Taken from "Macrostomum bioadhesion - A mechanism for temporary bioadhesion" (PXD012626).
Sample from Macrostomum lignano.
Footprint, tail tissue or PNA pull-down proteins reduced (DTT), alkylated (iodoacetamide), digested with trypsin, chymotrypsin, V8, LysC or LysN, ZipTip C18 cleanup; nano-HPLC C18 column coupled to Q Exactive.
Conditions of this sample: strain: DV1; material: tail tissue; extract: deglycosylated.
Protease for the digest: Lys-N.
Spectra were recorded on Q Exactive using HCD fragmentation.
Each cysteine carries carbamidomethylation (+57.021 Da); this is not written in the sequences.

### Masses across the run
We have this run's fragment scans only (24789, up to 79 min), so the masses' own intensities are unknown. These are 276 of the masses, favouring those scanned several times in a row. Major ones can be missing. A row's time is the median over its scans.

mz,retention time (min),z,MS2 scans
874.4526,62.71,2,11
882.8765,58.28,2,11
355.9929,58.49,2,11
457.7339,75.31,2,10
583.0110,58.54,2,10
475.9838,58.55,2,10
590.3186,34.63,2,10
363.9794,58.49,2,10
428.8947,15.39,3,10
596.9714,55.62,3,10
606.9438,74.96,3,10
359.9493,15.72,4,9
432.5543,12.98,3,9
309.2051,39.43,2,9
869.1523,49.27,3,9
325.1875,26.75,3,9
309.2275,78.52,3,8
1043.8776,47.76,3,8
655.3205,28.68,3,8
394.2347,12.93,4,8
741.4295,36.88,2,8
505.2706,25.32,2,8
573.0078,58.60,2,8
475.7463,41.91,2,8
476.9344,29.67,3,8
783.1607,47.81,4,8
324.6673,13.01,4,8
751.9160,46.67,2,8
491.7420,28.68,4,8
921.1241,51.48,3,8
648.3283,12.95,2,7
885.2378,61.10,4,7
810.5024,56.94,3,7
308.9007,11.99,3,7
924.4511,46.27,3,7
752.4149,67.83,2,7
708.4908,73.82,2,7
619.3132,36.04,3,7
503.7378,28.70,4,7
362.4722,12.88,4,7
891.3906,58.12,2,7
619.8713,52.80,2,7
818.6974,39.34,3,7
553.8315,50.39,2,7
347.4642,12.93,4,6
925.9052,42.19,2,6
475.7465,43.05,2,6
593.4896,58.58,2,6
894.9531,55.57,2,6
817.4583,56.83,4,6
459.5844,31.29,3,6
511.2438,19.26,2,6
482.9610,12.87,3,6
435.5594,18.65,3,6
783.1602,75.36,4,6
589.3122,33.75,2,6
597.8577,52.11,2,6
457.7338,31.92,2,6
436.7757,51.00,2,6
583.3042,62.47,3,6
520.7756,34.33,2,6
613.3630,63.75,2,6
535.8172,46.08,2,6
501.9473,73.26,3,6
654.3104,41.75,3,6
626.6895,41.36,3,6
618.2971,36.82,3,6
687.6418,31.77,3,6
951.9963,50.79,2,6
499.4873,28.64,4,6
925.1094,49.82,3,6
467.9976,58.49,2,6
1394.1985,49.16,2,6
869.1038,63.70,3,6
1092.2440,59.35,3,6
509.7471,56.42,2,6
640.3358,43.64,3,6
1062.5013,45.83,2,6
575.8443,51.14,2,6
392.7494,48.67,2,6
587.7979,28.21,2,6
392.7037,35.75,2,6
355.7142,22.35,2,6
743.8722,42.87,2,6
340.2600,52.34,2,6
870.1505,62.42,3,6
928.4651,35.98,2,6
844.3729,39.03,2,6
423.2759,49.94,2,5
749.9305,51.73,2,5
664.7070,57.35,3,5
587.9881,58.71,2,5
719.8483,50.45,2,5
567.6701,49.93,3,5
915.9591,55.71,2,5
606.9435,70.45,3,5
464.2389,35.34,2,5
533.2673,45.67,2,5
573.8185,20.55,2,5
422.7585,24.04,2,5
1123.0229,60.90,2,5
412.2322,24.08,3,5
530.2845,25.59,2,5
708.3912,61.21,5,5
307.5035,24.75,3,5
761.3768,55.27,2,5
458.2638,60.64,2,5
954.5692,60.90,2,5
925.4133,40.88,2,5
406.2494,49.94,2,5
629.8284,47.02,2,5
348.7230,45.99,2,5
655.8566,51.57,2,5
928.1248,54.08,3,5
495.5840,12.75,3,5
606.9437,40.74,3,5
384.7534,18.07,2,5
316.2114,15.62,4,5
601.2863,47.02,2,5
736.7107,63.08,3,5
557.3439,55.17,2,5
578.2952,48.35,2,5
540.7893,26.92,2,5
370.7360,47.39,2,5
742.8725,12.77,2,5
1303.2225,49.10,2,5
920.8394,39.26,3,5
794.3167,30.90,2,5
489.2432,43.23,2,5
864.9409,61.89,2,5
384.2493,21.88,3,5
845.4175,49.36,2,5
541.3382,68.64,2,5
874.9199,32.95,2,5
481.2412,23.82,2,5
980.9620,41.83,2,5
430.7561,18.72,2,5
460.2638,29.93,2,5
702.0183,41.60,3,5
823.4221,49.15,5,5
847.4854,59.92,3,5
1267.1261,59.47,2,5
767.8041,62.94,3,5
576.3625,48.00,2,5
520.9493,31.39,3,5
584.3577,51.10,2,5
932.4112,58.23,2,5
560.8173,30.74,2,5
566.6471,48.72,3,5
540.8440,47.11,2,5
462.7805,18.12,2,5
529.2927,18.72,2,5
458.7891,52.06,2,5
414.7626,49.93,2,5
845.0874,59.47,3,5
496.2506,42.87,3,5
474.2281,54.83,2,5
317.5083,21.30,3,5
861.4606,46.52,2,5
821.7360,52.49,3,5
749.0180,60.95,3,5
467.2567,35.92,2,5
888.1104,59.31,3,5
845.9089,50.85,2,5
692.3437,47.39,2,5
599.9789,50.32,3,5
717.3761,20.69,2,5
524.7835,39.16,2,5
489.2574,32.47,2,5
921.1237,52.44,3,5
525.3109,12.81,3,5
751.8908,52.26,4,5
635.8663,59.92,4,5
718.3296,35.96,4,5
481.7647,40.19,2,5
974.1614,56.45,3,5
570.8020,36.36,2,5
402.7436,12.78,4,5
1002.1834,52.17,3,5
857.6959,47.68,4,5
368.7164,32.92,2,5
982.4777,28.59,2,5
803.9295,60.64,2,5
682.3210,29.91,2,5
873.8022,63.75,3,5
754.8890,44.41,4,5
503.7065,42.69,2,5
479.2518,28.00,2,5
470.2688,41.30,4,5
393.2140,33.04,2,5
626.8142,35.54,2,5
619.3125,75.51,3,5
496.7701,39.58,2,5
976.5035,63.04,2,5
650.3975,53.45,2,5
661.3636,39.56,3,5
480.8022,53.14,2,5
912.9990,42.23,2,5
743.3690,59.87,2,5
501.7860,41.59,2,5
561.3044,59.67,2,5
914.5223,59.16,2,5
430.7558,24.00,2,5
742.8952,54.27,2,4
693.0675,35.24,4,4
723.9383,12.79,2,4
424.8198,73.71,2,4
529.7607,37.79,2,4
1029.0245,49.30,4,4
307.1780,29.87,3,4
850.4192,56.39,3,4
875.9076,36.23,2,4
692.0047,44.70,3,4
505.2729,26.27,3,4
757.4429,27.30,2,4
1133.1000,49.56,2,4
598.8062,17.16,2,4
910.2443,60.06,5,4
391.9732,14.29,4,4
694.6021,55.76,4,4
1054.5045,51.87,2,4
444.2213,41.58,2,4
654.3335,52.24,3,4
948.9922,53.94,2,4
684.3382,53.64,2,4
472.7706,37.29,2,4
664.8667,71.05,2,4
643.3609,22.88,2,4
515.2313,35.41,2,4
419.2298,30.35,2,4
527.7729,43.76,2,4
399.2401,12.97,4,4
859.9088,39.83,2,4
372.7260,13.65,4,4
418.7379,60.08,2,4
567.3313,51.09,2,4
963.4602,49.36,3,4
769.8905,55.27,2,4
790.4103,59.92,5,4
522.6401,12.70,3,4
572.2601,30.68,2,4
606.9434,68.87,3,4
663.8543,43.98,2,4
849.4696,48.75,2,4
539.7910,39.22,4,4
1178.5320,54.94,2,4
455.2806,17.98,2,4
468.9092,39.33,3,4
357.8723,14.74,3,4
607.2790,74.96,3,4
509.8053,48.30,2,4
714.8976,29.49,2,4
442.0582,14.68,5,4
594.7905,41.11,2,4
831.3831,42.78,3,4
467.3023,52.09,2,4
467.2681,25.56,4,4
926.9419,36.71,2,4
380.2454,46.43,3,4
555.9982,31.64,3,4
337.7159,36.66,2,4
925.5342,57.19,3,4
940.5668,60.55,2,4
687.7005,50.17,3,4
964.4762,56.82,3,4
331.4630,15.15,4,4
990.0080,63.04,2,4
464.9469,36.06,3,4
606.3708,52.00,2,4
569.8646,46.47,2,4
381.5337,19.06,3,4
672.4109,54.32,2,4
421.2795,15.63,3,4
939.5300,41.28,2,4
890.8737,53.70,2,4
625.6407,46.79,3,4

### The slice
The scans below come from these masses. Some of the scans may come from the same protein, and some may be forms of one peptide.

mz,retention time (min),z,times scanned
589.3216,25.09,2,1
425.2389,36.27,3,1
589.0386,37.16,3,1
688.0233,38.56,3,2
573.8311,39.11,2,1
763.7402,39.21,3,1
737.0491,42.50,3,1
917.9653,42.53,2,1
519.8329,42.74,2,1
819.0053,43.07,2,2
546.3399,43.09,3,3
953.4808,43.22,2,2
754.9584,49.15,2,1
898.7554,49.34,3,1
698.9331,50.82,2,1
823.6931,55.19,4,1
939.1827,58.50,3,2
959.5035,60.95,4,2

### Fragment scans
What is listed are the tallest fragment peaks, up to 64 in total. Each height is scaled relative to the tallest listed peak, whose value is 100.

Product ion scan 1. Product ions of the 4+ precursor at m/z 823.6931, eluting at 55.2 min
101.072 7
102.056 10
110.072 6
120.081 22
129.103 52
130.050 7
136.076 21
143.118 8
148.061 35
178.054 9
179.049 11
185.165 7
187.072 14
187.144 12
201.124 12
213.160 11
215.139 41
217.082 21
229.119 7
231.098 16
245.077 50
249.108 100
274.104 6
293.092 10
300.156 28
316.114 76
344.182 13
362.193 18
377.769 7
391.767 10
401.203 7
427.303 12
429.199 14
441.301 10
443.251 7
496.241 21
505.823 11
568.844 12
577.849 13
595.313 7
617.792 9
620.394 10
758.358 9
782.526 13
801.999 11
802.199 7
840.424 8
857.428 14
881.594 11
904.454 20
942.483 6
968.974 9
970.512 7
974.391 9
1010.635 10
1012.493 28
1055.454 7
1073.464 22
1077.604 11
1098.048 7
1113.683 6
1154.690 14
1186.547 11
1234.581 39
Peaks accounted for: 148.061 [y1 +E], 496.241 [y4 +KGY], 595.313 [y5 +V], 1077.604 [y10], 840.424 [y15²⁺], 904.454 [y17²⁺ +GA], 968.974 [y18²⁺ +E], 1012.493 [y19²⁺ +S], 782.526 [b7], 391.767 [b7²⁺], 881.594 [b8 +V], 441.301 [b8²⁺], 1010.635 [b9 +E], 505.823 [b9²⁺], 1154.690 [b11 +SG], 577.849 [b11²⁺], 130.050 [y1-H2O], 568.844 [b11-H2O²⁺], 274.104 [int(ESG)], 102.056 [immonium E], 136.076 [immonium Y]
Sequence: KARILSLVESGISEGADCVLDGRGLVVKGYE via the M+1 peak, 90%
From: methylmalonate-semialdehyde dehydrogenase (CoA acylating) (A0A1I8HRT1)

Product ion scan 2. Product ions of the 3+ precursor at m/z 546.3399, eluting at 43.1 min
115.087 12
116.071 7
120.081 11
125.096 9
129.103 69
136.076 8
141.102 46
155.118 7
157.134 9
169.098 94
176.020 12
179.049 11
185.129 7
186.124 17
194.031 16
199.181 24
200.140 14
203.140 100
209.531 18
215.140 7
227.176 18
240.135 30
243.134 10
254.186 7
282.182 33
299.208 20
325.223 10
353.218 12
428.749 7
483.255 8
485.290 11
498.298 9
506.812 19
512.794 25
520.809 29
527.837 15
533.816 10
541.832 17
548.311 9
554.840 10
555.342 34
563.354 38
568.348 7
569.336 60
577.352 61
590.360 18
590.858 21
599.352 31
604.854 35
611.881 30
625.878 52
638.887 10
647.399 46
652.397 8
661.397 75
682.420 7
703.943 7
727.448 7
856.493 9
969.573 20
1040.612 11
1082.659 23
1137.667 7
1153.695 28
Peaks accounted for: 203.140 [y2 +LA], 200.140 [b2 +KA], 299.208 [b3 +V], 599.352 [b6 +SNV], 727.448 [b7 +K], 856.493 [b8 +E], 428.749 [b8²⁺], 969.573 [b9 +I], 485.290 [b9²⁺], 1082.659 [b10 +I], 541.832 [b10²⁺], 1153.695 [b11 +A], 577.352 [b11²⁺], 625.878 [b12²⁺ +P], 661.397 [b13²⁺ +A], 185.129 [y2-H2O], 282.182 [b3-NH3], 141.102 [b3-H2O²⁺], 483.255 [b5-NH3], 568.348 [b11-H2O²⁺], 652.397 [b13-H2O²⁺], 169.098 [int(AP)], 199.181 [int(II-CO)], 215.140 [int(EI-CO)], 227.176 [int(II)], 240.135 [int(APA)], 243.134 [int(EI)], 353.218 [int(IAPA)]
Sequence: KAVSNVKEIIAPALLA, 99%
From: Enolase (A0A1I8GJC7)

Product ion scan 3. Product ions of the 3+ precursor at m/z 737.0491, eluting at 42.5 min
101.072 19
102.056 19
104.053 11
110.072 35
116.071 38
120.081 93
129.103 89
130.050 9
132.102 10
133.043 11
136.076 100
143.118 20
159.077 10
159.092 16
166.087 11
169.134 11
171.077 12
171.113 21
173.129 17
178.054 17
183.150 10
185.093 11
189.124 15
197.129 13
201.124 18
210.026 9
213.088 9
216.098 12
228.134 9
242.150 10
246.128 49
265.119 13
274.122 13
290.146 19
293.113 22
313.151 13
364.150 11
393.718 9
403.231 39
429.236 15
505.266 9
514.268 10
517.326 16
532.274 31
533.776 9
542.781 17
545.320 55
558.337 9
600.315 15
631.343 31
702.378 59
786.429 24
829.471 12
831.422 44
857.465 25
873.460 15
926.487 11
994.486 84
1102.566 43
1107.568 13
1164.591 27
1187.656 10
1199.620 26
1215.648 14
Peaks accounted for: 290.146 [y2 +RD], 403.231 [y3 +L], 532.274 [y4 +E], 631.343 [y5 +V], 702.378 [y6 +A], 831.422 [y7 +E], 994.486 [y8 +Y], 1107.568 [y9 +I], 1164.591 [y10 +G], 545.320 [b5], 786.429 [b8 +PSG], 393.718 [b8²⁺], 857.465 [b9 +A], 429.236 [b9²⁺], 1102.566 [b12 +STG], 1215.648 [b13 +I], 514.268 [y4-H2O], 926.487 [b10-H2O], 542.781 [b12-H2O²⁺], 517.326 [a5], 829.471 [a9], 1187.656 [a13], 143.118 [int(AV-CO)], 159.077 [int(AS)], 169.134 [int(VP-CO)], 171.113 [int(AV)], 185.093 [int(PS)], 197.129 [int(VP)], 216.098 [int(SGA)], 242.150 [int(AAV)], 265.119 [int(YE-CO)], 293.113 [int(YE)], 313.151 [int(PSGA)], 364.150 [int(YEA)], 102.056 [immonium E], 120.081 [immonium F], 136.076 [immonium Y]
Sequence: FRAAVPSGASTGIYEAVELRD, 99%
From: Enolase (A0A1I8GJC7)

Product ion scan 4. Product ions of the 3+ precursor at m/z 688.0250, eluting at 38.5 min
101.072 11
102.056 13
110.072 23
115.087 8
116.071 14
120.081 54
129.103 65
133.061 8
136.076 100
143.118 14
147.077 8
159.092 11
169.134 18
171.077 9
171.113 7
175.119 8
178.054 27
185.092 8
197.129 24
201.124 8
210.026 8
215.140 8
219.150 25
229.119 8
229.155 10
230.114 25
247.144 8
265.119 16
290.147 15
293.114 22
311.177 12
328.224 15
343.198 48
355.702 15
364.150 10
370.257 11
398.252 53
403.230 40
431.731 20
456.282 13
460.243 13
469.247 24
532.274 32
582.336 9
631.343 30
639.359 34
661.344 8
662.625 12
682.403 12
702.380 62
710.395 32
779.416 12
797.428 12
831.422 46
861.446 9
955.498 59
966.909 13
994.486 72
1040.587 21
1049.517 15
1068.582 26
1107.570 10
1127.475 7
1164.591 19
Compared with scan 3, this peptide measures about 147.07 Da lighter. The peaks in common include scan 3's y3, y4, y5, y6, y7, y8, y9 and y10. Shifted by that mass, divided by the ion's charge: scan 3's b5 to 398.252 (b4 here), b8 to 639.359 (b7 here), b9 to 710.395 (b8 here), b9²⁺ to 355.702 (b8²⁺ here), b12 to 955.498 (b11 here).
Peaks accounted for: 290.147 [y2 +RD], 403.230 [y3 +L], 532.274 [y4 +E], 631.343 [y5 +V], 702.380 [y6 +A], 831.422 [y7 +E], 994.486 [y8 +Y], 1107.570 [y9 +I], 1164.591 [y10 +G], 398.252 [b4], 582.336 [b6 +PS], 639.359 [b7 +G], 710.395 [b8 +A], 355.702 [b8²⁺], 797.428 [b9 +S], 955.498 [b11 +TG], 1068.582 [b12 +I], 311.177 [b7-H2O²⁺], 779.416 [b9-H2O], 469.247 [b11-H2O²⁺], 370.257 [a4], 682.403 [a8], 1040.587 [a12], 143.118 [int(AV-CO)], 169.134 [int(VP-CO)], 171.113 [int(AV)], 185.092 [int(PS)], 197.129 [int(VP)], 201.124 [int(VE-CO)], 229.119 [int(VE)], 265.119 [int(YE-CO)], 293.114 [int(YE)], 364.150 [int(YEA)], 102.056 [immonium E], 136.076 [immonium Y]
Sequence: RAAVPSGASTGIYEAVELRD, 99%
From: Enolase (A0A1I8GJC7)

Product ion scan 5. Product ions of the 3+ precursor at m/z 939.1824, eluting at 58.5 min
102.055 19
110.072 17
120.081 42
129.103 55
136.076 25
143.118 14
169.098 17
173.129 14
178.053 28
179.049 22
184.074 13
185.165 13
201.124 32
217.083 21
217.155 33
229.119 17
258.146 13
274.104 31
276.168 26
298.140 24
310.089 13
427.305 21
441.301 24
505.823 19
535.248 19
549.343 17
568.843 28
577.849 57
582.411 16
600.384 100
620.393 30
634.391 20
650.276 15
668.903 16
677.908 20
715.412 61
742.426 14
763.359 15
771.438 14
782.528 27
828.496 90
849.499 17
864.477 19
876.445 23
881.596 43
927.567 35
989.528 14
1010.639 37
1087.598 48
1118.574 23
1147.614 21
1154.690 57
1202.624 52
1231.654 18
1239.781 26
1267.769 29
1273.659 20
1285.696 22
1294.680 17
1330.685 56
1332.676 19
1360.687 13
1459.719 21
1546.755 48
Peaks accounted for: 217.155 [y2 +VV], 600.384 [y6], 715.412 [y7 +D], 828.496 [y8 +L], 927.567 [y9 +V], 1087.598 [y10 +C], 1202.624 [y11 +D], 1273.659 [y12 +A], 1330.685 [y13 +G], 1459.719 [y14 +E], 1546.755 [y15 +S], 582.411 [b5], 782.528 [b7 +SL], 881.596 [b8 +V], 441.301 [b8²⁺], 1010.639 [b9 +E], 505.823 [b9²⁺], 549.343 [b10²⁺ +S], 1154.690 [b11 +G], 577.849 [b11²⁺], 1267.769 [b12 +I], 634.391 [b12²⁺], 677.908 [b13²⁺ +S], 742.426 [b14²⁺ +E], 568.843 [b11-H2O²⁺], 668.903 [b13-H2O²⁺], 1239.781 [a12], 173.129 [int(LS-CO)], 201.124 [int(LS)], 217.083 [int(ES)], 229.119 [int(VE)], 258.146 [int(SGI)], 274.104 [int(ESG)], 102.055 [immonium E]
Sequence: KARILSLVESGISEGADCVLDGRGLVV via the M+2 peak, 99%
From: methylmalonate-semialdehyde dehydrogenase (CoA acylating) (A0A1I8HRT1)

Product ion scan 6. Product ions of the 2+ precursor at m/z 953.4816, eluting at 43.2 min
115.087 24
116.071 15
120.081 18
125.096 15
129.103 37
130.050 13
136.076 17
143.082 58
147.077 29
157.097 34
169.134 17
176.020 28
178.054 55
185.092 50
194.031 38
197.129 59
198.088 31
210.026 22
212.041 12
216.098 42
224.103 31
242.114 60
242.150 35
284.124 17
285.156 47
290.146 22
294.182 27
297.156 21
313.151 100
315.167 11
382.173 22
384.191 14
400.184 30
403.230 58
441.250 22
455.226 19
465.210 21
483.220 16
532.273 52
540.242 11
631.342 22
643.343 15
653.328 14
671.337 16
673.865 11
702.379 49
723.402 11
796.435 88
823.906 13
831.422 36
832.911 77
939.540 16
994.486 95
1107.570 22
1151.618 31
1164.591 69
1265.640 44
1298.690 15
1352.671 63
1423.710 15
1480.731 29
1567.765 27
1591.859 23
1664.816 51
Relative to scan 4, this peptide measures about 156.10 Da lighter. Recurring here: that scan's y3, y4, y5, y6, y7, y8, y9 and y10. Shifted by that mass: scan 4's b4 to 242.150 (b3 here).
Peaks accounted for: 290.146 [y2 +RD], 403.230 [y3 +L], 532.273 [y4 +E], 631.342 [y5 +V], 702.379 [y6 +A], 831.422 [y7 +E], 994.486 [y8 +Y], 1107.570 [y9 +I], 1164.591 [y10 +G], 1265.640 [y11 +T], 1352.671 [y12 +S], 1423.710 [y13 +A], 1480.731 [y14 +G], 1567.765 [y15 +S], 1664.816 [y16 +P], 832.911 [y16²⁺], 143.082 [b2 +AA], 242.150 [b3 +V], 823.906 [y16-H2O²⁺], 115.087 [a2], 157.097 [int(PS-CO)], 169.134 [int(VP-CO)], 185.092 [int(PS)], 197.129 [int(VP)], 198.088 [int(SGA-H2O)], 216.098 [int(SGA)], 224.103 [int(PSG-H2O)], 242.114 [int(PSG)], 313.151 [int(PSGA)], 400.184 [int(PSGAS)], 136.076 [immonium Y]
Sequence: AAVPSGASTGIYEAVELRD, 99%
From: Enolase (A0A1I8GJC7)

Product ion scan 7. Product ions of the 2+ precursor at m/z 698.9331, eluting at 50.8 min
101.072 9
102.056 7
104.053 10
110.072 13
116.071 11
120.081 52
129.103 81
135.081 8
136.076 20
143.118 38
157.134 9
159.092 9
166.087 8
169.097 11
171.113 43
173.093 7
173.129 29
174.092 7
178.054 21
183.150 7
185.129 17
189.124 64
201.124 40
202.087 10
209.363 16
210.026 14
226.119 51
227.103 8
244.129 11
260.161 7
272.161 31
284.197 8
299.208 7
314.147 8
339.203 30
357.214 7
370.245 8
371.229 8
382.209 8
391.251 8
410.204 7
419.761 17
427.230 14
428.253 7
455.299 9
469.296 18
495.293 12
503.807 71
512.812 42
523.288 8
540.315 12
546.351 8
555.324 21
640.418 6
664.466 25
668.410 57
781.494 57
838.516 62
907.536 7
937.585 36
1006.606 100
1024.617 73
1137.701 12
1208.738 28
Peaks accounted for: 189.124 [y2 +VA], 260.161 [y3 +A], 299.208 [b3 +KLG], 370.245 [b4 +A], 555.324 [b6 +NA], 668.410 [b7 +I], 781.494 [b8 +L], 391.251 [b8²⁺], 838.516 [b9 +G], 419.761 [b9²⁺], 937.585 [b10 +V], 469.296 [b10²⁺], 1024.617 [b11 +S], 512.812 [b11²⁺], 1137.701 [b12 +L], 1208.738 [b13 +A], 171.113 [y2-H2O], 1006.606 [b11-H2O], 503.807 [b11-H2O²⁺], 640.418 [a7], 157.134 [int(AI-CO)], 173.129 [int(SL-CO)], 185.129 [int(AI)], 201.124 [int(SL)], 226.119 [int(GVS-H2O)], 244.129 [int(GVS)], 272.161 [int(SLA)], 284.197 [int(ILG)], 314.147 [int(GANA)], 357.214 [int(LGVS)], 371.229 [int(VSLA)]
Sequence: KLGANAILGVSLAVA, 99%
From: Enolase (A0A1I8GJC7)

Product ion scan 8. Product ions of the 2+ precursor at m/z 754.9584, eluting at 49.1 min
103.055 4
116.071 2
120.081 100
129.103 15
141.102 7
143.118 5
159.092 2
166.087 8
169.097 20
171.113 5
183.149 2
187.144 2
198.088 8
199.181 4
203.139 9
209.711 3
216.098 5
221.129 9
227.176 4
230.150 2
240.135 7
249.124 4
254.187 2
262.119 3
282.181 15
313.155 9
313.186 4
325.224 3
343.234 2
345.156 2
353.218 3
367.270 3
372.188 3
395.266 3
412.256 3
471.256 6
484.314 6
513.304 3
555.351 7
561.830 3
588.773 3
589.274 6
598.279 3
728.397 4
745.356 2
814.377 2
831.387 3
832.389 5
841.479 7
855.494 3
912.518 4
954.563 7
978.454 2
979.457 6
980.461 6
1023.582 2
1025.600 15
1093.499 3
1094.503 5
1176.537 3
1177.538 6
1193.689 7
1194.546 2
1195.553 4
Against scan 2, this peptide measures about 128.10 Da lighter. Shared peaks include scan 2's y2. Moved by the same mass: that scan's b3 to 171.113 (b2 here), b6 to 471.256 (b5 here), b8 to 728.397 (b7 here), b9 to 841.479 (b8 here), b10 to 954.563 (b9 here).
Peaks accounted for: 203.139 [y2 +LA], 484.314 [y5 +PAL], 555.351 [y6 +A], 171.113 [b2 +AV], 372.188 [b4 +SN], 471.256 [b5 +V], 728.397 [b7 +KE], 841.479 [b8 +I], 954.563 [b9 +I], 1025.600 [b10 +A], 513.304 [b10²⁺], 561.830 [b11²⁺ +P], 1193.689 [b12 +A], 240.135 [b3-H2O], 143.118 [a2], 230.150 [a3], 282.181 [int(IAP)], 353.218 [int(IAPA)], 395.266 [int(IIAP)]
Sequence: AVSNVKEIIAPALLA, 99%
From: Enolase (A0A1I8GJC7)

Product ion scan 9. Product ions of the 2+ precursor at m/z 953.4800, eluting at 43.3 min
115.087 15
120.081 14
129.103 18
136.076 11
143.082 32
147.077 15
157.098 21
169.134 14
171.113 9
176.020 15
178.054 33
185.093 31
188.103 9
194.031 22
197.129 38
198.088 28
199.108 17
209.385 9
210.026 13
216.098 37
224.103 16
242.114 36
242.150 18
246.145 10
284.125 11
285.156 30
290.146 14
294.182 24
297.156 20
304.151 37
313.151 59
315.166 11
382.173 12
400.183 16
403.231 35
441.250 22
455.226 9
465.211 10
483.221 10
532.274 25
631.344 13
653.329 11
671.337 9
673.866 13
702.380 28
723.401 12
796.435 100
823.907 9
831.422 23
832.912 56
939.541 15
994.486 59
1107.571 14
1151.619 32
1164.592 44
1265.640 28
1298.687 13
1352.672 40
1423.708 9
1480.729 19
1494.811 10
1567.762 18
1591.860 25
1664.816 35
The same precursor as scan 6 and at about the same time. Shared peaks include that scan's y10, y11, y12, y13, y14, y15, y16 and y16²⁺.
Peaks accounted for: 290.146 [y2 +RD], 403.231 [y3 +L], 532.274 [y4 +E], 631.344 [y5 +V], 702.380 [y6 +A], 831.422 [y7 +E], 994.486 [y8 +Y], 1107.571 [y9 +I], 1164.592 [y10 +G], 1265.640 [y11 +T], 1352.672 [y12 +S], 1423.708 [y13 +A], 1480.729 [y14 +G], 1567.762 [y15 +S], 1664.816 [y16 +P], 832.912 [y16²⁺], 143.082 [b2 +AA], 242.150 [b3 +V], 823.907 [y16-H2O²⁺], 115.087 [a2], 198.088 [int(SGA-H2O)], 216.098 [int(SGA)], 224.103 [int(PSG-H2O)], 242.114 [int(PSG)], 313.151 [int(PSGA)], 400.183 [int(PSGAS)], 136.076 [immonium Y]
Sequence: AAVPSGASTGIYEAVELRD, 99%
From: Enolase (A0A1I8GJC7)

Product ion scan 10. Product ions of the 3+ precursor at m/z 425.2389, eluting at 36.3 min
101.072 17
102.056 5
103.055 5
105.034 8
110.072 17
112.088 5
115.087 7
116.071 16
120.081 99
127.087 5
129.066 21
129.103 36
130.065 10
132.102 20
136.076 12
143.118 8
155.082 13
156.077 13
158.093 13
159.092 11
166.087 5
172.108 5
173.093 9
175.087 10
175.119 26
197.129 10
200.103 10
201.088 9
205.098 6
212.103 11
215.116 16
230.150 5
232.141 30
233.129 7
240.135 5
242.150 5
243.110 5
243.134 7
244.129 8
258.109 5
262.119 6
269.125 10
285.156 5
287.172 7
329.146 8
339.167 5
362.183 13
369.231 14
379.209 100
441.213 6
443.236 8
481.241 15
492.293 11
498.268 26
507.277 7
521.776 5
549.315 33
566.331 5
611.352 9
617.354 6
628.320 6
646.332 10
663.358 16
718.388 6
Peaks accounted for: 175.119 [y1 +R], 232.141 [y2 +G], 379.209 [y3 +F], 492.293 [y4 +L], 549.315 [y5 +G], 663.358 [y6 +N], 230.150 [b2 +KT], 287.172 [b3 +G], 498.268 [b5 +PN], 611.352 [b6 +L], 158.093 [y1-NH3], 215.116 [y2-NH3], 362.183 [y3-NH3], 646.332 [y6-NH3], 481.241 [b5-NH3], 127.087 [int(GP-CO)], 155.082 [int(GP)], 205.098 [int(FG)], 212.103 [int(PN)], 269.125 [int(GPN)], 285.156 [int(LNG)], 112.088 [immonium R-NH3], 120.081 [immonium F]
Sequence: KTGPNLNGLFGR, 99%
From: Cytochrome c domain-containing protein (BOX15_Mlig033436g1, A0A267GGN7)

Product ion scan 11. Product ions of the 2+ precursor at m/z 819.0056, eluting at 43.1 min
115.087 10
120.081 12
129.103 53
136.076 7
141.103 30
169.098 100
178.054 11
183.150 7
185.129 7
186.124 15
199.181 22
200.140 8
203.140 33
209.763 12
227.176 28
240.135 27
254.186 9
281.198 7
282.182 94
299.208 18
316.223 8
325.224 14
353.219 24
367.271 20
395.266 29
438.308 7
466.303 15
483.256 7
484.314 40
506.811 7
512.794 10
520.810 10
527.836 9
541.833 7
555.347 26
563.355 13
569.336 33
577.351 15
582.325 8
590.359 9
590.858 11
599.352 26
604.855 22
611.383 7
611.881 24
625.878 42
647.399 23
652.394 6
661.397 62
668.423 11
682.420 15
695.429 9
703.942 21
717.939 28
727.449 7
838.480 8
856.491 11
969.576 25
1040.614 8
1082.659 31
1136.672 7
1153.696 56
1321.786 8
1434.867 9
Same neutral mass as scan 2, at another charge and at about the same time. Shared peaks include that scan's b9, b10, b10²⁺, b11, b11²⁺, b12²⁺, b13²⁺ and y2.
Peaks accounted for: 203.140 [y2 +LA], 316.223 [y3 +L], 484.314 [y5 +PA], 555.347 [y6 +A], 200.140 [b2 +KA], 299.208 [b3 +V], 599.352 [b6 +SNV], 727.449 [b7 +K], 856.491 [b8 +E], 969.576 [b9 +I], 1082.659 [b10 +I], 541.833 [b10²⁺], 1153.696 [b11 +A], 577.351 [b11²⁺], 625.878 [b12²⁺ +P], 1321.786 [b13 +A], 661.397 [b13²⁺], 1434.867 [b14 +L], 717.939 [b14²⁺], 185.129 [y2-H2O], 281.198 [b3-H2O], 282.182 [b3-NH3], 483.256 [b5-NH3], 582.325 [b6-NH3], 838.480 [b8-H2O], 1136.672 [b11-NH3], 652.394 [b13-H2O²⁺], 141.103 [int(AP-CO)], 169.098 [int(AP)], 199.181 [int(II-CO)], 227.176 [int(II)], 240.135 [int(APA)], 353.219 [int(IAPA)], 395.266 [int(IIAP)]
Sequence: KAVSNVKEIIAPALLA, 99%
From: Enolase (A0A1I8GJC7)

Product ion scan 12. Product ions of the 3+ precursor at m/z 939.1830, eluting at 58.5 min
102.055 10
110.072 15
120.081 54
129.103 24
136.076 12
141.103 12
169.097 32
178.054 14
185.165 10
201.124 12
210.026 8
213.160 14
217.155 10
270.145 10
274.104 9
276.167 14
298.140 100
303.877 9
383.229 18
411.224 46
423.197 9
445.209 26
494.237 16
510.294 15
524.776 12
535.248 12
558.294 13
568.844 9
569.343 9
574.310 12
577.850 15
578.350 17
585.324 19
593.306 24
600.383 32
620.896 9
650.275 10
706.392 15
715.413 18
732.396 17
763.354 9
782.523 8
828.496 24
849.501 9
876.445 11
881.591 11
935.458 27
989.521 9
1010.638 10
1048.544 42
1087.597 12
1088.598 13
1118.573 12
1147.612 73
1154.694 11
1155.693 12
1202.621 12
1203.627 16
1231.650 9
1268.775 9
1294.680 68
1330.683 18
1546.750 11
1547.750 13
Peaks accounted for: 217.155 [y2 +VV], 600.383 [y6], 715.413 [y7 +D], 828.496 [y8 +L], 1087.597 [y10 +CV], 1202.621 [y11 +D], 1330.683 [y13 +GA], 1546.750 [y15 +SE], 782.523 [b7], 881.591 [b8 +V], 1010.638 [b9 +E], 1154.694 [b11 +SG], 577.850 [b11²⁺], 593.306 [y11-NH3²⁺], 568.844 [b11-H2O²⁺], 274.104 [int(ESG)], 102.055 [immonium E], 569.343 [b11-H2O²⁺ 13C], 578.350 [b11²⁺ 13C], 1088.598 [y10 13C], 1155.693 [b11 13C], 1203.627 [y11 13C], 1547.750 [y15 13C]
Sequence: KARILSLVESGISEGADCVLDGRGLVV via the M+2 peak, 90%
From: methylmalonate-semialdehyde dehydrogenase (CoA acylating) (A0A1I8HRT1)

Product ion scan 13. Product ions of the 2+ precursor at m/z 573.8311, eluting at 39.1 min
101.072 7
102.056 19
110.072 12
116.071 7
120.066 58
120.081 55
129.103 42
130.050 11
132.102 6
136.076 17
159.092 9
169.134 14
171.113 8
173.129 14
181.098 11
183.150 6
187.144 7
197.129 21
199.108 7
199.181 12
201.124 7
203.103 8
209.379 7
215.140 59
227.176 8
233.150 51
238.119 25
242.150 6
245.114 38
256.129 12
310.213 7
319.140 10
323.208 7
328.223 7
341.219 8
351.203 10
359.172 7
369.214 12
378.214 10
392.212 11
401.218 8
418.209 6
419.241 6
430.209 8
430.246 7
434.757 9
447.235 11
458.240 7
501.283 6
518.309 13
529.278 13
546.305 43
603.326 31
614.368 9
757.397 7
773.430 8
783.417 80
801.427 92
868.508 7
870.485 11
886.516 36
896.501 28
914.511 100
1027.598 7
Peaks accounted for: 120.066 [y1 +T], 233.150 [y2 +L], 447.235 [b4], 546.305 [b5 +V], 603.326 [b6 +G], 801.427 [b8 +PT], 401.218 [b8²⁺], 914.511 [b9 +I], 1027.598 [b10 +L], 102.056 [y1-H2O], 215.140 [y2-H2O], 328.223 [y3-H2O], 430.209 [b4-NH3], 529.278 [b5-NH3], 783.417 [b8-H2O], 392.212 [b8-H2O²⁺], 896.501 [b9-H2O], 419.241 [a4], 518.309 [a5], 773.430 [a8], 886.516 [a9], 171.113 [int(PT-CO)], 181.098 [int(PT-H2O)], 199.108 [int(PT)], 199.181 [int(IL-CO)], 227.176 [int(IL)], 238.119 [int(GPT-H2O)], 256.129 [int(GPT)], 319.140 [int(GNF)], 369.214 [int(GPTI)], 418.209 [int(GNFV)], 120.081 [immonium F]
Sequence: KGNFVGPTILT, 99%
From: methylmalonate-semialdehyde dehydrogenase (CoA acylating) (A0A1I8HRT1)

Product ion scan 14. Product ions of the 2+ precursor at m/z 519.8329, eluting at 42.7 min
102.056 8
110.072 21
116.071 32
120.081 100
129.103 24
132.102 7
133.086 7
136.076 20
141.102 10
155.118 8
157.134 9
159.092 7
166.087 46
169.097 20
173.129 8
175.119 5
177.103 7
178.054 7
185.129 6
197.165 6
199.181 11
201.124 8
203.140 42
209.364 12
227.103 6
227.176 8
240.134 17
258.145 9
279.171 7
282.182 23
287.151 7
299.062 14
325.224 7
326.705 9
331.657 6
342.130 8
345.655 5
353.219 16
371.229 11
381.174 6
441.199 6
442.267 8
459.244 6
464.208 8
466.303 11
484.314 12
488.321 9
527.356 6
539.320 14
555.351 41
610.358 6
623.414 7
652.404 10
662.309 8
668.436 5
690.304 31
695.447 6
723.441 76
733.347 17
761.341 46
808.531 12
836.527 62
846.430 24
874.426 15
Compared with scan 8, this peptide measures about 470.25 Da lighter. Shared peaks include scan 8's y2. Moved by the same mass, divided by the ion's charge: scan 8's b7 to 258.145 (b2 here), b8 to 371.229 (b3 here), b9 to 484.314 (b4 here), b10 to 555.351 (b5 here), b11²⁺ to 326.705 (b6²⁺ here).
Peaks accounted for: 203.140 [y2 +LA], 668.436 [y7], 258.145 [b2 +KE], 371.229 [b3 +I], 484.314 [b4 +I], 555.351 [b5 +A], 652.404 [b6 +P], 326.705 [b6²⁺], 723.441 [b7 +A], 836.527 [b8 +L], 185.129 [y2-H2O], 240.134 [b2-H2O], 353.219 [b3-H2O], 466.303 [b4-H2O], 527.356 [a5], 695.447 [a7], 808.531 [a8], 282.182 [int(IAP)], 102.056 [immonium E]
Sequence: KEIIAPALLA, 99%
From: Enolase (A0A1I8GJC7)

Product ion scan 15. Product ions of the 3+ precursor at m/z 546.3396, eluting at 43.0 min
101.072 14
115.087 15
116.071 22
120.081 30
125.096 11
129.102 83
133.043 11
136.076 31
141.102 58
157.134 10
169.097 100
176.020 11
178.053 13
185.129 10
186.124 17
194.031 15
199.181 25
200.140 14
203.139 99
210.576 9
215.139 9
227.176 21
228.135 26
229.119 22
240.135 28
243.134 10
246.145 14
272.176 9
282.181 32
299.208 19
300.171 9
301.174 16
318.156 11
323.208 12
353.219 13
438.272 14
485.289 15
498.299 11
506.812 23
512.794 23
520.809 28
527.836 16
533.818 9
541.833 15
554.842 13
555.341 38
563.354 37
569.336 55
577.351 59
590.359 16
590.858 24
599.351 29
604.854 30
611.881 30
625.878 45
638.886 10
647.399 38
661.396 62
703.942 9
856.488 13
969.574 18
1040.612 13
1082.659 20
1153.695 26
Same neutral mass as scan 11, in a different charge state and at about the same time. Shared peaks include that scan's b9, b10, b10²⁺, b11, b11²⁺, b12²⁺, b13²⁺ and y2.
Peaks accounted for: 203.139 [y2 +LA], 200.140 [b2 +KA], 299.208 [b3 +V], 599.351 [b6 +SNV], 856.488 [b8 +KE], 969.574 [b9 +I], 485.289 [b9²⁺], 1082.659 [b10 +I], 541.833 [b10²⁺], 1153.695 [b11 +A], 577.351 [b11²⁺], 625.878 [b12²⁺ +P], 661.396 [b13²⁺ +A], 185.129 [y2-H2O], 282.181 [b3-NH3], 141.102 [b3-H2O²⁺], 240.135 [int(APA)], 353.219 [int(IAPA)]
Sequence: KAVSNVKEIIAPALLA, 99%
From: Enolase (A0A1I8GJC7)

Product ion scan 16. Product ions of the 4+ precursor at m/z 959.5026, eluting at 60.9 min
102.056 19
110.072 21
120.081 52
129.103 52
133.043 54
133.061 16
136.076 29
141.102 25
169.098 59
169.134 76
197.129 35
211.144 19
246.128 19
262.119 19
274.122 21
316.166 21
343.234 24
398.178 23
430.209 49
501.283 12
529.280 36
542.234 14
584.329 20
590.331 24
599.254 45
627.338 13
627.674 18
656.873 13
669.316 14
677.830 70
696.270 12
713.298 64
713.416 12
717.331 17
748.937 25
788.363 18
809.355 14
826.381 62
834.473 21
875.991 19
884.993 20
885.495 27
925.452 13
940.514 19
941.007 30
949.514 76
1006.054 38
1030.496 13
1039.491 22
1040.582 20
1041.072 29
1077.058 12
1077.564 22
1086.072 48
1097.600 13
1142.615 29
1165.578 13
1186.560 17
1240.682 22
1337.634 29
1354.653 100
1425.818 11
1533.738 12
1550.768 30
Peaks accounted for: 133.061 [y1 +N], 398.178 [y4 +HAG], 542.234 [y6 +GS], 599.254 [y7 +G], 713.298 [y8 +N], 826.381 [y9 +L], 925.452 [y10 +V], 1039.491 [y11 +N], 1186.560 [y12 +F], 1354.653 [y14 +PA], 677.830 [y14²⁺], 1550.768 [y16 +PV], 343.234 [b3 +KTI], 656.873 [b11²⁺], 1425.818 [b12 +L], 713.416 [b12²⁺], 748.937 [b13²⁺ +A], 834.473 [b15²⁺ +GN], 884.993 [b16²⁺ +T], 590.331 [b16³⁺], 949.514 [b17²⁺ +E], 1006.054 [b18²⁺ +I], 1086.072 [b19²⁺ +C], 1142.615 [b20²⁺ +L], 1240.682 [b22²⁺ +PV], 696.270 [y8-NH3], 809.355 [y9-NH3], 1337.634 [y14-NH3], 669.316 [y14-NH3²⁺], 1533.738 [y16-NH3], 584.329 [b10-NH3²⁺], 875.991 [b16-H2O²⁺], 940.514 [b17-H2O²⁺], 941.007 [b17-NH3²⁺], 1077.058 [b19-H2O²⁺], 1077.564 [b19-NH3²⁺], 141.102 [int(PA-CO)], 169.098 [int(PA)], 169.134 [int(PV-CO)], 197.129 [int(PV)], 211.144 [int(IP)], 246.128 [int(IC-CO)], 262.119 [int(FN)], 274.122 [int(IC)], 316.166 [int(PAF)], 430.209 [int(PAFN)], 529.280 [int(PAFNV)], 102.056 [immonium E], 110.072 [immonium H], 120.081 [immonium F], 133.043 [immonium C(cam)], 136.076 [immonium Y], 885.495 [b16²⁺ 13C]
Sequence: KTIPLYLHFAQLAGNTEICLPVPAFNVLNGGSHAGN via the M+1 peak, 99%
From: Enolase (A0A1I8GJC7)

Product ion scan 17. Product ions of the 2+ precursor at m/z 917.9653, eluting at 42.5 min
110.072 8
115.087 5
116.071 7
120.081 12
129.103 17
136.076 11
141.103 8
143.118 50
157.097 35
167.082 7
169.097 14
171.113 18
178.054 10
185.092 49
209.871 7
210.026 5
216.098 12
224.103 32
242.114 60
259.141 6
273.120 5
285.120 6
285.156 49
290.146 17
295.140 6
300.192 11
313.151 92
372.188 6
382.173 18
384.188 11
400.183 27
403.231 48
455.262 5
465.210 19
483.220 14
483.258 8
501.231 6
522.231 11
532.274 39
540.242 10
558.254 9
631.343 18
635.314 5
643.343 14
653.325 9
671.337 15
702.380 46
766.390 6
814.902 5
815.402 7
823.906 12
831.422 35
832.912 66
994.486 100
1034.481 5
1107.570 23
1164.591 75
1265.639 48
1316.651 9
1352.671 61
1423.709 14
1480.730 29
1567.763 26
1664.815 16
Against scan 9, this peptide measures about 71.03 Da lighter. Shared peaks include scan 9's y10, y11, y12, y13, y14, y15, y16 and y16²⁺.
Peaks accounted for: 290.146 [y2 +RD], 403.231 [y3 +L], 532.274 [y4 +E], 631.343 [y5 +V], 702.380 [y6 +A], 831.422 [y7 +E], 994.486 [y8 +Y], 1107.570 [y9 +I], 1164.591 [y10 +G], 1265.639 [y11 +T], 1352.671 [y12 +S], 1423.709 [y13 +A], 1480.730 [y14 +G], 1567.763 [y15 +S], 1664.815 [y16 +P], 832.912 [y16²⁺], 171.113 [b2 +AV], 483.258 [b6], 671.337 [b8 +ST], 273.120 [y2-NH3], 823.906 [y16-H2O²⁺], 653.325 [b8-H2O], 143.118 [a2], 455.262 [a6], 643.343 [a8], 157.097 [int(PS-CO)], 167.082 [int(PS-H2O)], 185.092 [int(PS)], 216.098 [int(SGA)], 224.103 [int(PSG-H2O)], 242.114 [int(PSG)], 313.151 [int(PSGA)], 400.183 [int(PSGAS)], 501.231 [int(PSGAST)], 136.076 [immonium Y]
Sequence: AVPSGASTGIYEAVELRD, 99%
From: Enolase (A0A1I8GJC7)

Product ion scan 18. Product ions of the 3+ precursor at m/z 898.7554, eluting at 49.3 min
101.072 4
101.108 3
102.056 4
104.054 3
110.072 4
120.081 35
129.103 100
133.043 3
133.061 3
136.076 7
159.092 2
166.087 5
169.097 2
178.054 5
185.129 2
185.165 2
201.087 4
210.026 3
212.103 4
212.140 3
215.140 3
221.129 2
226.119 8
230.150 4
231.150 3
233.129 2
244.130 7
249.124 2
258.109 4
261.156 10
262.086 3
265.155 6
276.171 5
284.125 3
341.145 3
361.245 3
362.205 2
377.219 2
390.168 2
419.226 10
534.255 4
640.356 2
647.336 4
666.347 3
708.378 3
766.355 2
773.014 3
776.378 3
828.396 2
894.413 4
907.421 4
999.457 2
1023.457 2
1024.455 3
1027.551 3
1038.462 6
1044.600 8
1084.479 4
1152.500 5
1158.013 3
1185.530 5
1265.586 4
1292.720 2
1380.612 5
Peaks accounted for: 133.061 [y1 +N], 261.156 [y2 +K], 362.205 [y3 +T], 419.226 [y4 +G], 534.255 [y5 +D], 647.336 [y6 +L], 776.378 [y7 +E], 907.421 [y8 +M], 1038.462 [y9 +M], 1185.530 [y10 +F], 773.014 [y19³⁺], 276.171 [b2 +KF], 377.219 [b3 +T], 766.355 [b6 +CTQ], 894.413 [b7 +Q], 1023.457 [b8 +E], 1152.500 [b9 +E], 1265.586 [b10 +I], 1380.612 [b11 +D], 828.396 [b13²⁺ +KF], 244.130 [y2-NH3], 1158.013 [b19-NH3²⁺], 101.108 [a1], 101.072 [immonium Q], 102.056 [immonium E], 104.054 [immonium M], 120.081 [immonium F], 133.043 [immonium C(cam)], 1024.455 [b8 13C]
Sequence: KFTCTQQEEIDKFMMELDGTKN via the M+1 peak, 90%
From: Enolase (A0A1I8GJC7)

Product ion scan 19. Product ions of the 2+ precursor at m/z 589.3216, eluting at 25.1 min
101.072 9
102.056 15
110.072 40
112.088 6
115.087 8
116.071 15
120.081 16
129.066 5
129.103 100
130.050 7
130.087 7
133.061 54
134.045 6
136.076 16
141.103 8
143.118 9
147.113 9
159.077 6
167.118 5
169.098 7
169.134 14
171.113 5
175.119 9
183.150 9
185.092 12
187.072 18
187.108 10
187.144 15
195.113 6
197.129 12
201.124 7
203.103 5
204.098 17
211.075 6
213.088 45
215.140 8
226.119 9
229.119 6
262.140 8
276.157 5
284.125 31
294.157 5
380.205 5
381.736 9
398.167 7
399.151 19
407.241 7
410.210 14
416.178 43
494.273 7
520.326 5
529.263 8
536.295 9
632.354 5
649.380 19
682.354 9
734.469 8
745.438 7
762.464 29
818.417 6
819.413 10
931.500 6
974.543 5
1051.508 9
Peaks accounted for: 133.061 [y1 +N], 204.098 [y2 +A], 416.178 [y4 +PD], 529.263 [y5 +L], 380.205 [b3 +KNH], 536.295 [b5 +GV], 649.380 [b6 +I], 762.464 [b7 +L], 381.736 [b7²⁺], 974.543 [b9 +PD], 187.072 [y2-NH3], 398.167 [y4-H2O], 399.151 [y4-NH3], 226.119 [b2-NH3], 632.354 [b6-NH3], 745.438 [b7-NH3], 734.469 [a7], 284.125 [int(PDA)], 294.157 [int(HGV)], 407.241 [int(HGVI)], 110.072 [immonium H]
Sequence: KNHGVILPDAN, 99%
From: methylmalonate-semialdehyde dehydrogenase (CoA acylating) (A0A1I8HRT1)

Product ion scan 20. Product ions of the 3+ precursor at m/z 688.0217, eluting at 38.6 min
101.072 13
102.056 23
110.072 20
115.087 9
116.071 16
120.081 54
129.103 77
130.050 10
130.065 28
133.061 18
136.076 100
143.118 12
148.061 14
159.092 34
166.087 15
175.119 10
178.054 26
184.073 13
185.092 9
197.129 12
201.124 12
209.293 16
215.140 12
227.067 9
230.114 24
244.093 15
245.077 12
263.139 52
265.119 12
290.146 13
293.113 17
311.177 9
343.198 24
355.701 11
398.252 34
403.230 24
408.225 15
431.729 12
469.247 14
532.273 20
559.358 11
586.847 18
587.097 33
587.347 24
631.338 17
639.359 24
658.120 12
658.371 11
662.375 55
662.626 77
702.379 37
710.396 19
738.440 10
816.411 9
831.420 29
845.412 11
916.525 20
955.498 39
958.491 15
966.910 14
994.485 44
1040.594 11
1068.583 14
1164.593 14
Same precursor as scan 4 and at about the same time. Shared peaks include scan 4's y2, y3, y4, y5, y6, y7, y8 and y10.
Peaks accounted for: 290.146 [y2 +RD], 403.230 [y3 +L], 532.273 [y4 +E], 631.338 [y5 +V], 702.379 [y6 +A], 831.420 [y7 +E], 994.485 [y8 +Y], 1164.593 [y10 +GI], 398.252 [b4], 639.359 [b7 +PSG], 710.396 [b8 +A], 355.701 [b8²⁺], 955.498 [b11 +STG], 1068.583 [b12 +I], 311.177 [b7-H2O²⁺], 469.247 [b11-H2O²⁺], 102.056 [immonium E], 136.076 [immonium Y]
Sequence: RAAVPSGASTGIYEAVELRD, 90%
From: Enolase (A0A1I8GJC7)

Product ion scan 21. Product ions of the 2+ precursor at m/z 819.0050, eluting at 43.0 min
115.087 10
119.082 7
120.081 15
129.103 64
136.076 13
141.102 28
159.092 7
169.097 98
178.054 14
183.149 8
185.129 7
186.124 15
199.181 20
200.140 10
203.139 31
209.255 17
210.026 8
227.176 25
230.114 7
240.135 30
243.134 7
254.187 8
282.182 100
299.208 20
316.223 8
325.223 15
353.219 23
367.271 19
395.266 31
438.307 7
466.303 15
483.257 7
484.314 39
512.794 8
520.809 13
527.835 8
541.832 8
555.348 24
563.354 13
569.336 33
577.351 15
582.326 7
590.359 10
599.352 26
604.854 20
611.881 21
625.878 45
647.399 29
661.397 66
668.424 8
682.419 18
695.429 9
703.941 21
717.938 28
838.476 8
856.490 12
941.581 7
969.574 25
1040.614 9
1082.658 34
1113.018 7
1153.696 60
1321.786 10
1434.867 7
The same precursor as scan 11 and at about the same time. Shared peaks include that scan's b13, b13²⁺, b14, b14²⁺, y2, y3, y5 and y6.
Peaks accounted for: 203.139 [y2 +LA], 316.223 [y3 +L], 484.314 [y5 +PA], 555.348 [y6 +A], 200.140 [b2 +KA], 299.208 [b3 +V], 599.352 [b6 +SNV], 856.490 [b8 +KE], 969.574 [b9 +I], 1082.658 [b10 +I], 541.832 [b10²⁺], 1153.696 [b11 +A], 577.351 [b11²⁺], 625.878 [b12²⁺ +P], 1321.786 [b13 +A], 661.397 [b13²⁺], 1434.867 [b14 +L], 717.938 [b14²⁺], 185.129 [y2-H2O], 282.182 [b3-NH3], 483.257 [b5-NH3], 582.326 [b6-NH3], 838.476 [b8-H2O], 941.581 [a9], 141.102 [int(AP-CO)], 169.097 [int(AP)], 199.181 [int(II-CO)], 227.176 [int(II)], 240.135 [int(APA)], 243.134 [int(EI)], 353.219 [int(IAPA)], 395.266 [int(IIAP)]
Sequence: KAVSNVKEIIAPALLA, 99%
From: Enolase (A0A1I8GJC7)

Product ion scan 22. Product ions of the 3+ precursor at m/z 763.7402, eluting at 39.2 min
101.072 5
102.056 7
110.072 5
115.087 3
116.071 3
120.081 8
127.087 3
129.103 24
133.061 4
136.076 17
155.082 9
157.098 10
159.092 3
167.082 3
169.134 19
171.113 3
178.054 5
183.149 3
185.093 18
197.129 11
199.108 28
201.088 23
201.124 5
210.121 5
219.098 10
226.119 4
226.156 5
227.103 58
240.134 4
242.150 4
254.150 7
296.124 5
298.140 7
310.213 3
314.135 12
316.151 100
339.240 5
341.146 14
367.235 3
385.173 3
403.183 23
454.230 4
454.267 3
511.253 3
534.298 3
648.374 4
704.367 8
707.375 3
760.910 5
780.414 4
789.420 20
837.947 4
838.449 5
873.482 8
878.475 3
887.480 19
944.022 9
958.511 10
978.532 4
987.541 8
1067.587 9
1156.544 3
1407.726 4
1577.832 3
Peaks accounted for: 219.098 [y2 +EA], 316.151 [y3 +P], 403.183 [y4 +S], 1067.587 [b10], 534.298 [b10²⁺], 1407.726 [b14], 704.367 [b14²⁺], 760.910 [b15²⁺ +L], 1577.832 [b16 +G], 789.420 [b16²⁺], 837.947 [b17²⁺ +P], 887.480 [b18²⁺ +V], 944.022 [b19²⁺ +I], 987.541 [b20²⁺ +S], 201.088 [y2-H2O], 298.140 [y3-H2O], 385.173 [y4-H2O], 240.134 [b2-H2O], 780.414 [b16-H2O²⁺], 878.475 [b18-H2O²⁺], 978.532 [b20-H2O²⁺], 127.087 [int(GP-CO)], 129.103 [int(VG-CO)], 155.082 [int(GP)], 157.098 [int(VG)], 167.082 [int(SP-H2O)], 169.134 [int(PV-CO)], 171.113 [int(LG)], 185.093 [int(SP)], 197.129 [int(PV)], 199.108 [int(EP-CO)], 201.124 [int(IS)], 226.119 [int(PGA)], 227.103 [int(EP)], 254.150 [int(VGP)], 296.124 [int(SPE-H2O)], 310.213 [int(PVI)], 314.135 [int(SPE)], 341.146 [int(PGAD)], 367.235 [int(LGPV)], 454.230 [int(PGADL)], 511.253 [int(PGADLG)], 102.056 [immonium E], 838.449 [b17²⁺ 13C]
Sequence: KELRVGPGTEPGADLGPVISPEA, 90%
From: methylmalonate-semialdehyde dehydrogenase (CoA acylating) (A0A1I8HRT1)

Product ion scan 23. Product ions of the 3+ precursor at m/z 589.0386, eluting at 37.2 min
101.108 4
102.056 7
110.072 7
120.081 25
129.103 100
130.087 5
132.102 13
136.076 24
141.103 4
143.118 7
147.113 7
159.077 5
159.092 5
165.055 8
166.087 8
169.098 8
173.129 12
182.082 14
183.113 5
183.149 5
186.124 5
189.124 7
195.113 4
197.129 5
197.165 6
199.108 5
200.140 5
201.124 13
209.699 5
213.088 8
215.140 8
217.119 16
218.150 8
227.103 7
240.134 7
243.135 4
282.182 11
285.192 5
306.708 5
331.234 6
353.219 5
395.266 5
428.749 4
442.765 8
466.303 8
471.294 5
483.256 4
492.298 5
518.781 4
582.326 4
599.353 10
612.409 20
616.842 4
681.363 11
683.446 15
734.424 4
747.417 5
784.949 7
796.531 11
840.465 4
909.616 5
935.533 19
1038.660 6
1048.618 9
Against scan 2, the neutral mass is about 128.10 Da heavier. Recurring here: that scan's b2, b6 and b8²⁺. Moved by the same mass: that scan's y2 to 331.234 (y3 here).
Peaks accounted for: 147.113 [y1 +K], 218.150 [y2 +A], 331.234 [y3 +L], 612.409 [y6 +PAL], 306.708 [y6²⁺], 683.446 [y7 +A], 796.531 [y8 +I], 909.616 [y9 +I], 1038.660 [y10 +E], 200.140 [b2 +KA], 599.353 [b6], 428.749 [b8²⁺ +KE], 129.103 [y1-H2O], 130.087 [y1-NH3], 201.124 [y2-NH3], 183.113 [b2-NH3], 282.182 [b3-NH3], 141.103 [b3-H2O²⁺], 483.256 [b5-NH3], 582.326 [b6-NH3], 101.108 [a1], 240.134 [int(APA)], 353.219 [int(IAPA)], 395.266 [int(IIAP)], 466.303 [int(PALLA)], 102.056 [immonium E]
Sequence: KAVSNVKEIIAPALLAK, 99%
From: Enolase (A0A1I8GJC7)

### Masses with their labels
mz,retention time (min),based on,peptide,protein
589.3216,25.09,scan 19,KNHGVILPDAN,methylmalonate-semialdehyde dehydrogenase (CoA acylating) (A0A1I8HRT1)
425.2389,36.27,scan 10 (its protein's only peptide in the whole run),KTGPNLNGLFGR,Cytochrome c domain-containing protein (A0A267GGN7) (rests on one peptide)
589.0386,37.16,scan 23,KAVSNVKEIIAPALLAK,Enolase (A0A1I8GJC7)
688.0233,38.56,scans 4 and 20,RAAVPSGASTGIYEAVELRD,Enolase (A0A1I8GJC7)
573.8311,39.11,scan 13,KGNFVGPTILT,methylmalonate-semialdehyde dehydrogenase (CoA acylating) (A0A1I8HRT1)
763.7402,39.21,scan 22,KELRVGPGTEPGADLGPVISPEA,methylmalonate-semialdehyde dehydrogenase (CoA acylating) (A0A1I8HRT1)
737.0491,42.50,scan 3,FRAAVPSGASTGIYEAVELRD,Enolase (A0A1I8GJC7)
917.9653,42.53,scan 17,AVPSGASTGIYEAVELRD,Enolase (A0A1I8GJC7)
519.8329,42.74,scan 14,KEIIAPALLA,Enolase (A0A1I8GJC7)
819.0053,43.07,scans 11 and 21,KAVSNVKEIIAPALLA,Enolase (A0A1I8GJC7)
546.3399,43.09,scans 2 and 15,KAVSNVKEIIAPALLA,Enolase (A0A1I8GJC7)
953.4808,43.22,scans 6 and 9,AAVPSGASTGIYEAVELRD,Enolase (A0A1I8GJC7)
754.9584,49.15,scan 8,AVSNVKEIIAPALLA,Enolase (A0A1I8GJC7)
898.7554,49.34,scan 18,KFTCTQQEEIDKFMMELDGTKN via the M+1 peak,Enolase (A0A1I8GJC7)
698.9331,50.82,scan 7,KLGANAILGVSLAVA,Enolase (A0A1I8GJC7)
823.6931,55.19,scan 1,KARILSLVESGISEGADCVLDGRGLVVKGYE via the M+1 peak,methylmalonate-semialdehyde dehydrogenase (CoA acylating) (A0A1I8HRT1)
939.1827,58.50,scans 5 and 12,KARILSLVESGISEGADCVLDGRGLVV via the M+2 peak,methylmalonate-semialdehyde dehydrogenase (CoA acylating) (A0A1I8HRT1)
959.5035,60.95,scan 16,KTIPLYLHFAQLAGNTEICLPVPAFNVLNGGSHAGN via the M+1 peak,Enolase (A0A1I8GJC7)

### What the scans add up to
- Scans 1, 5, 12, 13, 19 and 22: 5 peptides of methylmalonate-semialdehyde dehydrogenase (CoA acylating) (A0A1I8HRT1). These scans cover residues 272-282 and 326-390 of its 519 residues.
- Scans 2, 3, 4, 6, 7, 8, 9, 11, 14, 15, 16, 17, 18, 20, 21 and 23: 11 peptides of Enolase (A0A1I8GJC7). These scans cover residues 31-51, 63-101, 104-118 and 125-160 of its 433 residues.